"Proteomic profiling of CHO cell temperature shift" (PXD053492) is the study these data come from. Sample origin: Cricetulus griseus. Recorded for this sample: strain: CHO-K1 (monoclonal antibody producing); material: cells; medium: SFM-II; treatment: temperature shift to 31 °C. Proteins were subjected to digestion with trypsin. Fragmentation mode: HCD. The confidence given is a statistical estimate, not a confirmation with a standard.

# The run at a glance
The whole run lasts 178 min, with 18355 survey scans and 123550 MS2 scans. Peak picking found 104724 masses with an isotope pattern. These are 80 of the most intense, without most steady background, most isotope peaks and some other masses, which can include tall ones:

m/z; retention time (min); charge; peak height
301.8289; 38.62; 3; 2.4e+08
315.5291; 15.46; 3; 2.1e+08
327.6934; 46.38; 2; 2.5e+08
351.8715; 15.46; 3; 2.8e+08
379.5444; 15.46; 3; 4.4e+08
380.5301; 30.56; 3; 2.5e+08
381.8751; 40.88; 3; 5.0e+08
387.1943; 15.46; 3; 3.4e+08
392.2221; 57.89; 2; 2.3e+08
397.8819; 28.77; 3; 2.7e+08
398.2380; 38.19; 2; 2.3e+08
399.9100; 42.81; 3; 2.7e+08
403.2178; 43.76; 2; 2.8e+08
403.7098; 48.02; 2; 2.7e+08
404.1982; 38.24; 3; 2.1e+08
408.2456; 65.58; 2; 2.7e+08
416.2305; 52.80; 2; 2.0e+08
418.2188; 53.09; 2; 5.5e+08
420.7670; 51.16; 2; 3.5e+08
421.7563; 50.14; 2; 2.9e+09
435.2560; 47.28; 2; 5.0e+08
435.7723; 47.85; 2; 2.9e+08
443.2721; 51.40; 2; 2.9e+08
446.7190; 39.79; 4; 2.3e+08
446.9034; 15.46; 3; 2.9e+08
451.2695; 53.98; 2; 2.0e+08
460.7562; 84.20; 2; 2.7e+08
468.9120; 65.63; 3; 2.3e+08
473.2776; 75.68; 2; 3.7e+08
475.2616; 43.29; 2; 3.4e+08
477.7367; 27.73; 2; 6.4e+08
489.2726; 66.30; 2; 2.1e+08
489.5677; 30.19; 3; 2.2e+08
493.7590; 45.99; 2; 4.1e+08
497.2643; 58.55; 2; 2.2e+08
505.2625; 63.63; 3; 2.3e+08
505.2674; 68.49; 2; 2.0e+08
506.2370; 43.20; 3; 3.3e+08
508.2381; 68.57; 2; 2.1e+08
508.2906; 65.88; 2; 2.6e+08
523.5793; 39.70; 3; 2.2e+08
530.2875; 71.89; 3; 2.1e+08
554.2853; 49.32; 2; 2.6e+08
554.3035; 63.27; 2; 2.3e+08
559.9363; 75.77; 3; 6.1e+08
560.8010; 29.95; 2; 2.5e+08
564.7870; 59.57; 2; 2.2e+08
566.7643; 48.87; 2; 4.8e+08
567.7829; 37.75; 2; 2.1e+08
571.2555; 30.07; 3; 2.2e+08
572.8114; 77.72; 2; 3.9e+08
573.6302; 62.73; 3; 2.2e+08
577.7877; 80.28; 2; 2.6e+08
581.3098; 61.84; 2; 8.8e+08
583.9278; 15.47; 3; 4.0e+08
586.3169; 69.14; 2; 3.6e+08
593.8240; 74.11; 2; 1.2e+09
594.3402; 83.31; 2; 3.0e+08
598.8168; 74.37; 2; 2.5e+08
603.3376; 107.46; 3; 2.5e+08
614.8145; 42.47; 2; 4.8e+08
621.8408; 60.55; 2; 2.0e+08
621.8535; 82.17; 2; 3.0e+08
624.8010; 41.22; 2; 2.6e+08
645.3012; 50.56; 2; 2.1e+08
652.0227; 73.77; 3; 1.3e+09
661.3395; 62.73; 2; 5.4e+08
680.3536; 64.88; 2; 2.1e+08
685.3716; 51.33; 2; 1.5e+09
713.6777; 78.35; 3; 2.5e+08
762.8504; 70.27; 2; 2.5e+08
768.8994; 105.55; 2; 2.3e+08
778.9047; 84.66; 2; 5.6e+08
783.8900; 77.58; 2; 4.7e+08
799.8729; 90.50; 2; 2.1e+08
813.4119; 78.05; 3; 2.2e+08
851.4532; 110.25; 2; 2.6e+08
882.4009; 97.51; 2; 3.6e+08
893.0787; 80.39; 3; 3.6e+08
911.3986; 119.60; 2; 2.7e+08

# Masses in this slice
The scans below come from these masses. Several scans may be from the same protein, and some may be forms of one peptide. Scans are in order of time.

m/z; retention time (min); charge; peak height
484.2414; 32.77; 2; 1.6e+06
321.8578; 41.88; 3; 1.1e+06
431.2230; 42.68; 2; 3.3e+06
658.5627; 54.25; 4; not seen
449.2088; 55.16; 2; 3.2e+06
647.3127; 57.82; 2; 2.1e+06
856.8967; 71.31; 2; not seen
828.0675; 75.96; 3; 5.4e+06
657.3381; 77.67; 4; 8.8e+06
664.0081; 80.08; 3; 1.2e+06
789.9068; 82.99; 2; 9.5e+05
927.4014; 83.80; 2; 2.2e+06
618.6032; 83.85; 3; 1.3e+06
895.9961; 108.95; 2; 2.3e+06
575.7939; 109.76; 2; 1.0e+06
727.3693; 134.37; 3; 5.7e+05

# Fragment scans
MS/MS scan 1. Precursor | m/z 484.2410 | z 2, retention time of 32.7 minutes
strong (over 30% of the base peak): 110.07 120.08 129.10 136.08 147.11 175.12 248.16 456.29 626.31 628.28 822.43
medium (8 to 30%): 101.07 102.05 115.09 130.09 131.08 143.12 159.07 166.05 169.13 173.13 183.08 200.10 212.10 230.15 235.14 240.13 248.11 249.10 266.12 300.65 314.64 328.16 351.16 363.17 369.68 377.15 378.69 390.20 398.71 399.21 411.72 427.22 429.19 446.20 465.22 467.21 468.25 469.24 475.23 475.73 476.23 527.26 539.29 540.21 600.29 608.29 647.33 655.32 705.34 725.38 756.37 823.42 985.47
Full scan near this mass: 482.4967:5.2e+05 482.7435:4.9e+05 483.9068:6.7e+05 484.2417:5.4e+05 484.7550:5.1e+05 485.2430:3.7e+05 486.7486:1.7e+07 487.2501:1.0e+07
Fragment matches: y1 175.12 | y4 390.20 | y5 527.26 | y7 655.32 | y7 2+ 328.16 | y8 756.37 | y8 2+ 378.69 | y9 2+ 427.22 | b2 212.10 | y8-H2O 2+ 369.68 | prec-H2O 2+ 475.23 | prec-NH3 2+ 475.73 | imm(H) 110.07
Best hit: NPTGAHASGR, 0.90

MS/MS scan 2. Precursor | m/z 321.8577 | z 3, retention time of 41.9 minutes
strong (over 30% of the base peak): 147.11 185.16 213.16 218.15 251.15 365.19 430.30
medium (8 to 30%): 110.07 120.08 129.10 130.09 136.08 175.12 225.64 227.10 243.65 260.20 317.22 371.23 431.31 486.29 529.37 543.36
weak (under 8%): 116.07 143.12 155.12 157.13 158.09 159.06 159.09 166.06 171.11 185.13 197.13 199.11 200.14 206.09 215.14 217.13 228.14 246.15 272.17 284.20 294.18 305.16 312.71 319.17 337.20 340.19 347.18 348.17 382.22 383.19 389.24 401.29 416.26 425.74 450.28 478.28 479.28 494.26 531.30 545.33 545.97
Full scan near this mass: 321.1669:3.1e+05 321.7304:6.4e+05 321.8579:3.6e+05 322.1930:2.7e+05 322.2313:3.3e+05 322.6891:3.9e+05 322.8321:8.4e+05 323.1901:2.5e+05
Fragment matches: y1 147.11 | y2 260.20 | y3 389.24 | y4 486.29 | y4 2+ 243.65 | y7 2+ 425.74 | b2 251.15 | b3 365.19 | b4 478.28 | y1-H2O 129.10 | y1-NH3 130.09 | y3-H2O 371.23 | b3-H2O 347.18 | a3 337.20 | a4 450.28 | int IPE 340.19 | imm(H) 110.07
Best hit: LHNIPELK, 0.99

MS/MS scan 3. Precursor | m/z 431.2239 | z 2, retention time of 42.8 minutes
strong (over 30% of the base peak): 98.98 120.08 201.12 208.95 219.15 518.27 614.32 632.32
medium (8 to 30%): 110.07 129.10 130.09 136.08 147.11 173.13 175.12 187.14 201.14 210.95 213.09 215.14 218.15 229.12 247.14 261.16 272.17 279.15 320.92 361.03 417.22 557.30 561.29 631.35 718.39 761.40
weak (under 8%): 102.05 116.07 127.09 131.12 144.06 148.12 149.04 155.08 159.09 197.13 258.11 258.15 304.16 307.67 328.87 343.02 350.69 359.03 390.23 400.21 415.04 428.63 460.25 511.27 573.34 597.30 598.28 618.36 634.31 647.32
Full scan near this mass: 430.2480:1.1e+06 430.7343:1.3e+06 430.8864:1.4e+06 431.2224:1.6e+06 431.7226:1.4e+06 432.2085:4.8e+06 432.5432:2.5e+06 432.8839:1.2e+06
Fragment matches: y1 175.12 | y3 417.22 | y4 518.27 | y5 631.35 | y6 718.39 | b1 144.06 | y5-NH3 614.32 | y5-NH3 2+ 307.67 | y6-H2O 2+ 350.69 | b2-H2O 213.09 | a1 116.07
Best hit: [Acetyl]-TSLTQNR, 0.85

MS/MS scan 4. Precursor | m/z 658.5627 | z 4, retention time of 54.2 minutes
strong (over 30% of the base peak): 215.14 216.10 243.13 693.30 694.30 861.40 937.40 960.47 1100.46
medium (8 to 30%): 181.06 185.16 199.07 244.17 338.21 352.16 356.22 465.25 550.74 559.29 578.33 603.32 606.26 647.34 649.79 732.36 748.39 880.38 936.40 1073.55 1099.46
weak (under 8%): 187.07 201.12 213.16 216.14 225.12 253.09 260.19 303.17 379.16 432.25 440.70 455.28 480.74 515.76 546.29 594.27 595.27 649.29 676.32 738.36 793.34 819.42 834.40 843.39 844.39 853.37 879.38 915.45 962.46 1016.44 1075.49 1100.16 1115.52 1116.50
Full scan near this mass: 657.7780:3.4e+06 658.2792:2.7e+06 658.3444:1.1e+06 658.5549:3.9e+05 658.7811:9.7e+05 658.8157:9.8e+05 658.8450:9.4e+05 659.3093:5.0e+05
Fragment matches: y2 244.17 | y4 432.25 | y5 546.29 | y6 647.34 | y7 748.39 | y8 819.42 | b2 253.09 | b3 352.16 | b4 465.25 | b5 578.33 | b6 738.36 | b14 2+ 793.34 | y9-H2O 915.45 | y20-NH3 2+ 1075.49
Best hit: DHVLLC[Carbamidomethyl]EGEDSKSDLNATTNSTPK, 0.90
Another precursor seems to contribute: EILVEESNVQR [z=2] - b2 243.13 | b3 356.22 | b4 455.28 | y6 732.36 | y7 861.40

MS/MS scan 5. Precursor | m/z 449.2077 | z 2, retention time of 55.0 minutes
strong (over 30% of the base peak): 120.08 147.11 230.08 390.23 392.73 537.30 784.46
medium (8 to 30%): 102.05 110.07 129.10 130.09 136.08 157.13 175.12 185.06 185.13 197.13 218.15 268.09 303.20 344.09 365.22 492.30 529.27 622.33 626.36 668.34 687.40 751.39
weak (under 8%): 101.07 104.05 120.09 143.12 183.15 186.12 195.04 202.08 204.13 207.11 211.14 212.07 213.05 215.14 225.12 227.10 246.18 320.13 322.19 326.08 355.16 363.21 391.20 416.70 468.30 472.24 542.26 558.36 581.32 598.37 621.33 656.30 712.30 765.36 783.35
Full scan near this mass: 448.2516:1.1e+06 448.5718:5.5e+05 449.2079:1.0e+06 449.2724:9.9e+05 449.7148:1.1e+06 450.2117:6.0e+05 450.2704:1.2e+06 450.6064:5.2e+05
Fragment matches: y1 147.11 | y2 246.18 | y3 303.20 | y4 390.23 | y5 537.30 | y6 668.34 | b2 230.08 | y1-H2O 129.10 | y1-NH3 130.09 | y7-NH3 765.36 | b2-H2O 212.07 | b2-NH3 213.05 | b3-NH3 344.09 | a2 202.08 | int FSGV 391.20 | imm(M) 104.05 | imm(F) 120.08
Best hit: DNMFSGVK, 0.99

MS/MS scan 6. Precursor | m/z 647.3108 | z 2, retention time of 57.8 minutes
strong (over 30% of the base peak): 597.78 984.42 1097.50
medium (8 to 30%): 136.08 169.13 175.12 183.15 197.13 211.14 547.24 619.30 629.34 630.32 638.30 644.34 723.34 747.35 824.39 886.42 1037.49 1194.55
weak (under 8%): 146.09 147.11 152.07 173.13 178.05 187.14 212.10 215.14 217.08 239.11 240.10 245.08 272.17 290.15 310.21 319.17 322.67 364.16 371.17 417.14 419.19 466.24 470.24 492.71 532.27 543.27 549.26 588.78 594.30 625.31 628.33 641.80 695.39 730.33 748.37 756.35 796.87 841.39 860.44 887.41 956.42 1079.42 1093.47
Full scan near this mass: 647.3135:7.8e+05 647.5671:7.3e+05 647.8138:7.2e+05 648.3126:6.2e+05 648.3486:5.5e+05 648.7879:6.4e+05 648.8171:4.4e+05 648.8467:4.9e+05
Fragment matches: y1 175.12 | y3 319.17 | y4 466.24 | y5 594.30 | y6 723.34 | y7 824.39 | y8 984.42 | y8 2+ 492.71 | y9 1097.50 | y9 2+ 549.26 | y10 1194.55 | y10 2+ 597.78 | b2 197.13 | b3 310.21 | b4 470.24 | y10-H2O 2+ 588.78 | a2 169.13 | prec-H2O 2+ 638.30 | int PL-CO 183.15 | int PL 211.14 | int PLC[Carbamidomethyl] 371.17
Best hit: VPLC[Carbamidomethyl]TEQFGSR, 0.99

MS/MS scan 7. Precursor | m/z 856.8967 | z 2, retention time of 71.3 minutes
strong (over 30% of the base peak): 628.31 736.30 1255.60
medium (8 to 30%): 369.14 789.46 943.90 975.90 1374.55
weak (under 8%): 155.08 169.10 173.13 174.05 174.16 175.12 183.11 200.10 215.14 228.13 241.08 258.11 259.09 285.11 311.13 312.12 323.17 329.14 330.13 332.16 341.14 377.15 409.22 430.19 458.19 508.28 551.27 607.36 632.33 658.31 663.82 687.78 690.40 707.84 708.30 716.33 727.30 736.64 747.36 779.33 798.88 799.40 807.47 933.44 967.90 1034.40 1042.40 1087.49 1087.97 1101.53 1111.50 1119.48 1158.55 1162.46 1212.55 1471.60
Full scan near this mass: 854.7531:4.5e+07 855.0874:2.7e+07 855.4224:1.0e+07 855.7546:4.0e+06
Fragment matches: y1 175.12 | y5 632.33 | y6 747.36 | y7 933.44 | y9 1101.53 | y9 2+ 551.27 | y10 1158.55 | y11 1255.60 | y11 2+ 628.31 | y12 2+ 663.82 | b2 259.09 | b3 330.13 | b5 458.19 | b2-H2O 241.08 | b3-H2O 312.12 | b4-H2O 369.14 | a5 430.19 | int AGA 200.10 | int APGP 323.17 | int EAGA 329.14
Best hit: EEAGAPGPAWDESQLR, 0.99

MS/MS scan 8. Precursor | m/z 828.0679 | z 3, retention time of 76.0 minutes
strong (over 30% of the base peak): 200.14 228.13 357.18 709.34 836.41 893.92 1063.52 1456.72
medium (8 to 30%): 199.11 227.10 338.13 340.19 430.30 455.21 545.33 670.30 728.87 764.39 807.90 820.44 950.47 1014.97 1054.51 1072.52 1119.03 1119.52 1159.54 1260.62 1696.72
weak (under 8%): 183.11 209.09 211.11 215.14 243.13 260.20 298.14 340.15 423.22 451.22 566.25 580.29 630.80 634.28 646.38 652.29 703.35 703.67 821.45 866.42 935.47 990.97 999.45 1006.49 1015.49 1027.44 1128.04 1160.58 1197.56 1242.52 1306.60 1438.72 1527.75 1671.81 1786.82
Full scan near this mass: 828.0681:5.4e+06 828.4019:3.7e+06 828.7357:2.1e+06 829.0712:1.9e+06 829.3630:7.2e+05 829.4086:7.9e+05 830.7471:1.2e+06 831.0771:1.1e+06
Fragment matches: y2 260.20 | y4 430.30 | y5 545.33 | y6 646.38 | y8 820.44 | y9 935.47 | y10 1072.52 | y11 1159.54 | y12 1260.62 | y12 2+ 630.80 | y14 1456.72 | y14 2+ 728.87 | y15 1527.75 | y15 2+ 764.39 | y16 2+ 807.90 | y17 1671.81 | y17 2+ 836.41 | y18 1786.82 | y18 2+ 893.92 | y19 2+ 950.47 | y21 2+ 1063.52 | y21 3+ 709.34 | y22 2+ 1128.04 | b2 228.13 | b3 357.18 | y10-H2O 1054.51 | y14-H2O 1438.72 | y20-NH3 2+ 1006.49 | y22-H2O 2+ 1119.03 | y22-NH3 2+ 1119.52 | b2-NH3 211.11 | b3-NH3 340.15 | b5-NH3 566.25 | b13-NH3 1306.60 | a2 200.14 | int EP-CO 199.11 | int EP-H2O 209.09 | int IE-CO 215.14 | int EP 227.10 | int IE 243.13 | int PELD 455.21
Best hit: NIEPELDGSAPVTSHDSSTN[Deamidated]GLIK, 0.99

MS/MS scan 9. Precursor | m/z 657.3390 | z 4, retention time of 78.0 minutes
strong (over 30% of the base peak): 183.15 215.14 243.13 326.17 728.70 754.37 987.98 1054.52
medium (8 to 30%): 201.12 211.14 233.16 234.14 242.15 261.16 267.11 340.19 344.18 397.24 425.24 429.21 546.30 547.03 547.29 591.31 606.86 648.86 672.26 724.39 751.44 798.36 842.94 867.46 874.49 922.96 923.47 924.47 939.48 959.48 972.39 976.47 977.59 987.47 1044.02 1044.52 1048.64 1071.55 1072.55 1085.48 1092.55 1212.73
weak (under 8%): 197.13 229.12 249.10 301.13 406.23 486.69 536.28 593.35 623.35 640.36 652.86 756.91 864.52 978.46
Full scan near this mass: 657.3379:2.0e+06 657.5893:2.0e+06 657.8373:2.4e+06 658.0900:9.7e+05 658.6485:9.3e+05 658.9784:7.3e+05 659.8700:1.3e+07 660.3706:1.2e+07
Fragment matches: y2 234.14 | y8 874.49 | y11 1212.73 | y11 2+ 606.86 | y13 2+ 756.91 | y15 2+ 842.94 | y16 2+ 922.96 | y17 2+ 987.47 | y18 2+ 1044.02 | y19 2+ 1092.55 | y19 3+ 728.70 | b2 243.13 | b3 344.18 | y17-H2O 2+ 978.46 | b3-H2O 326.17 | b4-H2O 425.24 | a2 215.14 | int PL-CO 183.15 | int VP 197.13 | int TV 201.12 | int PL 211.14 | int YH 301.13 | int PLE 340.19 | int PLEC[Carbamidomethyl]GD 672.26 | y18 2+ iso1 1044.52
Best hit: LETVPLEC[Carbamidomethyl]GDYHPLKPITVTESK, 0.99

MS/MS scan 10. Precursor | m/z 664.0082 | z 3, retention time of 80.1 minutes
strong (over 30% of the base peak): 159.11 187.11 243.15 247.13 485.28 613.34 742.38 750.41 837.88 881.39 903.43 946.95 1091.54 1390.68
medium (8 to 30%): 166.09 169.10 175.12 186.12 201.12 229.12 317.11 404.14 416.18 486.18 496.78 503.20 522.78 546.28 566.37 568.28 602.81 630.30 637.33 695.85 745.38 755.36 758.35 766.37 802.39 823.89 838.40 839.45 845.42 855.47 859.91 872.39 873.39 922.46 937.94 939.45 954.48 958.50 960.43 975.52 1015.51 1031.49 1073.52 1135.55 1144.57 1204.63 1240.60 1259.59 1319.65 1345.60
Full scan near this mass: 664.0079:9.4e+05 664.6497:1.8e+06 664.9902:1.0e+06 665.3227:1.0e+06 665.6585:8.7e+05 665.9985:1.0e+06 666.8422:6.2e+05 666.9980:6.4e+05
Fragment matches: y1 175.12 | y5 485.28 | y5 2+ 243.15 | y7 613.34 | y8 742.38 | y9 855.47 | y10 1015.51 | y12 1240.60 | b6 637.33 | b7 750.41 | b9 975.52 | b10 1135.55 | b10 2+ 568.28 | b9-NH3 958.50
Best hit: LGIDTHLPQC[Carbamidomethyl]LEGAPAAAR, 0.90
Another precursor seems to contribute: VSSDNVADLHDKYSTLDL [z=3] - b2 187.11 | y7 839.45 | y8 954.48 | y9 1091.54 | y10 1204.63 | y11 1319.65 | y12 1390.68

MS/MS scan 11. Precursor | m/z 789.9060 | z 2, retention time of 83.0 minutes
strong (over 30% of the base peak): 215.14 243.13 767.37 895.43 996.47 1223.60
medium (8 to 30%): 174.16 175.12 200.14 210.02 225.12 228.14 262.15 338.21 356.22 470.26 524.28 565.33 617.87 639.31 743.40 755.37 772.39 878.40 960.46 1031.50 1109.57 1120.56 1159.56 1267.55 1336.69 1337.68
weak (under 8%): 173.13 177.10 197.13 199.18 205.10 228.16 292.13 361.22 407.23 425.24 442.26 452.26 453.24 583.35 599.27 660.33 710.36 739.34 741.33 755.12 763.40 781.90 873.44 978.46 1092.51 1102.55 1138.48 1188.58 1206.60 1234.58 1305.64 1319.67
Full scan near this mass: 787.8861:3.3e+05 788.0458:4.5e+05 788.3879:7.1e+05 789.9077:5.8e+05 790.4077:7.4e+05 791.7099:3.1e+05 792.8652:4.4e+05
Fragment matches: y1 175.12 | y2 262.15 | y3 361.22 | y4 524.28 | y5 639.31 | y6 767.37 | y7 895.43 | y8 996.47 | y9 1109.57 | y10 1223.60 | y11 1336.69 | b2 243.13 | b3 356.22 | b4 470.26 | b5 583.35 | y7-NH3 878.40 | y8-H2O 978.46 | y11-NH3 1319.67 | y11-NH3 2+ 660.33 | b2-H2O 225.12 | b3-H2O 338.21 | b4-H2O 452.26 | b5-H2O 565.33 | a2 215.14 | int LN-CO 200.14 | int LN 228.14 | y11 iso1 1337.68
Best hit: ELLNLTQQDYVSR, 0.99

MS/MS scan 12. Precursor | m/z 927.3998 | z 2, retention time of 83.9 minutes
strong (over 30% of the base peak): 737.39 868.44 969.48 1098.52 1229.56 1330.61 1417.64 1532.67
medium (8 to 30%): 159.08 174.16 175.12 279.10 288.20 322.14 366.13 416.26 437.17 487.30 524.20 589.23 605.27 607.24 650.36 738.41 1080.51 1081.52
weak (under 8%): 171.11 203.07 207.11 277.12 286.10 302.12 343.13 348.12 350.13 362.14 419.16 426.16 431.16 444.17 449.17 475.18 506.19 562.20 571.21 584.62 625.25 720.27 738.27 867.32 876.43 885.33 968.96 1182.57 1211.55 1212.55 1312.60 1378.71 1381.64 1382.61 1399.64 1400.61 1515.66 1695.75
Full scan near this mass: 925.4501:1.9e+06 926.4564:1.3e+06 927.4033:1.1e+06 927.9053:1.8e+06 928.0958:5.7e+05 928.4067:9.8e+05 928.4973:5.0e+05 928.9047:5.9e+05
Fragment matches: y1 175.12 | y2 288.20 | y3 416.26 | y4 487.30 | y5 650.36 | y6 737.39 | y7 868.44 | y8 969.48 | y9 1098.52 | y10 1229.56 | y11 1330.61 | y12 1417.64 | y13 1532.67 | b2 159.08 | b3 322.14 | b4 437.17 | b5 524.20 | b6 625.25 | b8 885.33 | y9-H2O 1080.51 | y10-H2O 1211.55 | y11-H2O 1312.60 | y12-H2O 1399.64 | y12-NH3 1400.61 | b4-H2O 419.16 | b5-H2O 506.19 | b6-H2O 607.24 | b7-H2O 738.27 | b8-H2O 867.32 | int DS 203.07 | int YD 279.10 | int YDS-H2O 348.12 | int AYD 350.13 | int TME 362.14 | int YDS 366.13 | int STME 449.17 | y9-H2O iso1 1081.52 | y10-H2O iso1 1212.55
Best hit: SAYDSTMETMSYAQIR, 0.99

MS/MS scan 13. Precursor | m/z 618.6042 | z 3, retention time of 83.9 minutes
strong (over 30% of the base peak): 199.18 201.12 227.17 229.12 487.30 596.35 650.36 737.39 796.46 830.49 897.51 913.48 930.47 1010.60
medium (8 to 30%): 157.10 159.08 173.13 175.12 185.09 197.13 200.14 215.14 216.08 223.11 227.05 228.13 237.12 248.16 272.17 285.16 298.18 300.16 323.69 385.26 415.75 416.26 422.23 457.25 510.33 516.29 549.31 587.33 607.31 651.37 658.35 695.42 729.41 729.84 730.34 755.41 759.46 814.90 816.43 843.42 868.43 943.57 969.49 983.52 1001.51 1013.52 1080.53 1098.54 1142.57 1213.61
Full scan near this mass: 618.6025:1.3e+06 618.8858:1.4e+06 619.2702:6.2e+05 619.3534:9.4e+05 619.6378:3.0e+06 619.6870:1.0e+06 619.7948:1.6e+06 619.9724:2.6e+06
The same neutral mass as scan 12, in a different charge state and at about the same time. Recurring here: scan 12's b2, y1, y3, y4, y5, y6, y7 and y8.
Fragment matches: y1 175.12 | y3 416.26 | y4 487.30 | y5 650.36 | y6 737.39 | y7 868.43 | y8 969.49 | b2 159.08
Best hit: SAYDSTMETMSYAQIR, 0.99

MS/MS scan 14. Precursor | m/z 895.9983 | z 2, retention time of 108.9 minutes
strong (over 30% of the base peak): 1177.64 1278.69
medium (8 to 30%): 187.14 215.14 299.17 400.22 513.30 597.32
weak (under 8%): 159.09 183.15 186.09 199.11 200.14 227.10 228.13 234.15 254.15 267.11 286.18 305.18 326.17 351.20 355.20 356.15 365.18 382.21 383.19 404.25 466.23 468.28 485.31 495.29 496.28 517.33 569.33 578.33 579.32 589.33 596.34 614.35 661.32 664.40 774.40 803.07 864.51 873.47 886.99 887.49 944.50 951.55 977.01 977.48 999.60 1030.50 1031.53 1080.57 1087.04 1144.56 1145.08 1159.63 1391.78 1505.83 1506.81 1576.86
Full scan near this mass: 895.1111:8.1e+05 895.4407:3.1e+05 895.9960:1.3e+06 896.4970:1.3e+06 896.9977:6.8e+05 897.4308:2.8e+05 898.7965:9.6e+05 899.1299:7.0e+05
Fragment matches: y2 234.15 | y3 305.18 | y4 404.25 | y5 517.33 | y6 664.40 | y8 864.51 | y9 951.55 | y11 1177.64 | y11 2+ 589.33 | y12 1278.69 | y13 1391.78 | y14 1505.83 | y15 1576.86 | b2 215.14 | b3 286.18 | b4 400.22 | b5 513.30 | b6 614.35 | y11-H2O 1159.63 | b4-H2O 382.21 | b4-NH3 383.19 | b5-H2O 495.29 | b5-NH3 496.28 | b6-H2O 596.34 | b6-NH3 597.32 | a2 187.14 | a5 485.31 | prec-H2O 2+ 886.99 | prec-NH3 2+ 887.49 | int AN 186.09 | int TP 199.11 | int NL-CO 200.14 | int PE 227.10 | int NL 228.13 | int LAN 299.17
Best hit: TLANLTPESSLFIVASK, 0.99

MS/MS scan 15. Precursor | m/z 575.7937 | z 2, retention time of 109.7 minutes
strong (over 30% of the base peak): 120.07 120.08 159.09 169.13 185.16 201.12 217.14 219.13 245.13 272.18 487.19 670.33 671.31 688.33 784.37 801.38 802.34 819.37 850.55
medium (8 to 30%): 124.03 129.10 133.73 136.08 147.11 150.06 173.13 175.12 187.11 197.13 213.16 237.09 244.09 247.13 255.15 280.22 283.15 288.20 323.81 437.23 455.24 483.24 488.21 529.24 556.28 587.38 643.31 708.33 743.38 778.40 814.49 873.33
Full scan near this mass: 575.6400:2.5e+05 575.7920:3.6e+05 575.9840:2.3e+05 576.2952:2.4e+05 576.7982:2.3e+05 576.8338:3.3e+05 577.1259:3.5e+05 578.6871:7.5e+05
Fragment matches: nothing assigned
Best hit: no peptide assigned

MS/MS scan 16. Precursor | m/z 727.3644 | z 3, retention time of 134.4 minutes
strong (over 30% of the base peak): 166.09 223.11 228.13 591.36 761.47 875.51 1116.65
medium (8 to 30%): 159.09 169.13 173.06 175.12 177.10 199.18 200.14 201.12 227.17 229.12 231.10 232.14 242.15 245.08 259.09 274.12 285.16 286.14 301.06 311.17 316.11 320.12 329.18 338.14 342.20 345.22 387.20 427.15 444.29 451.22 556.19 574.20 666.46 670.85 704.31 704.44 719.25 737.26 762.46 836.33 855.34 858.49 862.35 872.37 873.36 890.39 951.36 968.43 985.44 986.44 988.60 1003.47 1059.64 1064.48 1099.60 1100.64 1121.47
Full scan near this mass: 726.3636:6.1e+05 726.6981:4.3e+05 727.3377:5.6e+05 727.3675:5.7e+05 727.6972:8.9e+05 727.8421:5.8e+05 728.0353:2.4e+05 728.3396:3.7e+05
Fragment matches: y1 175.12 | y2 232.14 | y3 345.22 | y4 444.29 | y5 591.36 | y7 761.47 | y8 875.51 | y9 988.60 | y10 1059.64 | y11 1116.65 | b2 259.09 | b5 574.20 | b6 737.26 | b7 836.33 | b8 951.36 | b10 1121.47 | y8-NH3 858.49 | b4-H2O 427.15 | b5-H2O 556.19 | b6-H2O 719.25 | a2 231.10 | int LN-CO 200.14 | int DI-CO 201.12 | int LN 228.13 | int DI 229.12 | int IGA 242.15 | int DE 245.08 | int LNG 285.16 | int DIG 286.14 | int EAD 316.11
Best hit: EEADEYVDIGALNGIFVLGR, 0.99

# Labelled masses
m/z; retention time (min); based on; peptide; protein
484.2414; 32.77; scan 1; NPTGAHASGR; Gale
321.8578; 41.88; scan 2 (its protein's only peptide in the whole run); LHNIPELK; TBC1 domain family member 17 (G3I717) (rests on one peptide)
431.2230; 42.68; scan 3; [Acetyl]-TSLTQNR; GPI
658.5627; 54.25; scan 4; DHVLLC[Carbamidomethyl]EGEDSKSDLNATTNSTPK; Jpt2
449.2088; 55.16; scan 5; DNMFSGVK; GPI
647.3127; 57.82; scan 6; VPLC[Carbamidomethyl]TEQFGSR; Rusf1
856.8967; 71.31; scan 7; EEAGAPGPAWDESQLR; Hypoxia-inducible factor 1-alpha inhibitor (A0A8C2MPU8)
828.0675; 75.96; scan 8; NIEPELDGSAPVTSHDSSTN[Deamidated]GLIK; GPI
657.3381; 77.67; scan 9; LETVPLEC[Carbamidomethyl]GDYHPLKPITVTESK; VPS35 endosomal protein-sorting factor-like (A0A8C2MYP2)
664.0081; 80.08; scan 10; LGIDTHLPQC[Carbamidomethyl]LEGAPAAAR; Usp36
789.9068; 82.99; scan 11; ELLNLTQQDYVSR; VPS35 endosomal protein-sorting factor-like (A0A8C2MYP2)
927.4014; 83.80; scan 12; SAYDSTMETMSYAQIR; Acly
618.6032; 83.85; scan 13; SAYDSTMETMSYAQIR; Acly
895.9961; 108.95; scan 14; TLANLTPESSLFIVASK; GPI
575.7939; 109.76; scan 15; unlabelled; -
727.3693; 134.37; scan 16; EEADEYVDIGALNGIFVLGR; Acly

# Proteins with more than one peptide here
- Scans 3, 5, 8 and 14: 4 peptides of Glucose-6-phosphate isomerase (GPI, P50309). These scans cover residues 2-8, 82-89, 195-211 and 524-547 of its 558 residues.
- Scans 9 and 11: 2 peptides of VPS35 endosomal protein-sorting factor-like (A0A8C2MYP2). These scans cover residues 65-87 and 218-230 of its 1015 residues.
- Scans 12, 13 and 16: 2 peptides of ATP-citrate synthase (Acly, A0A9J7GE25). These scans cover residues 577-592 and 1046-1065 of its 1101 residues.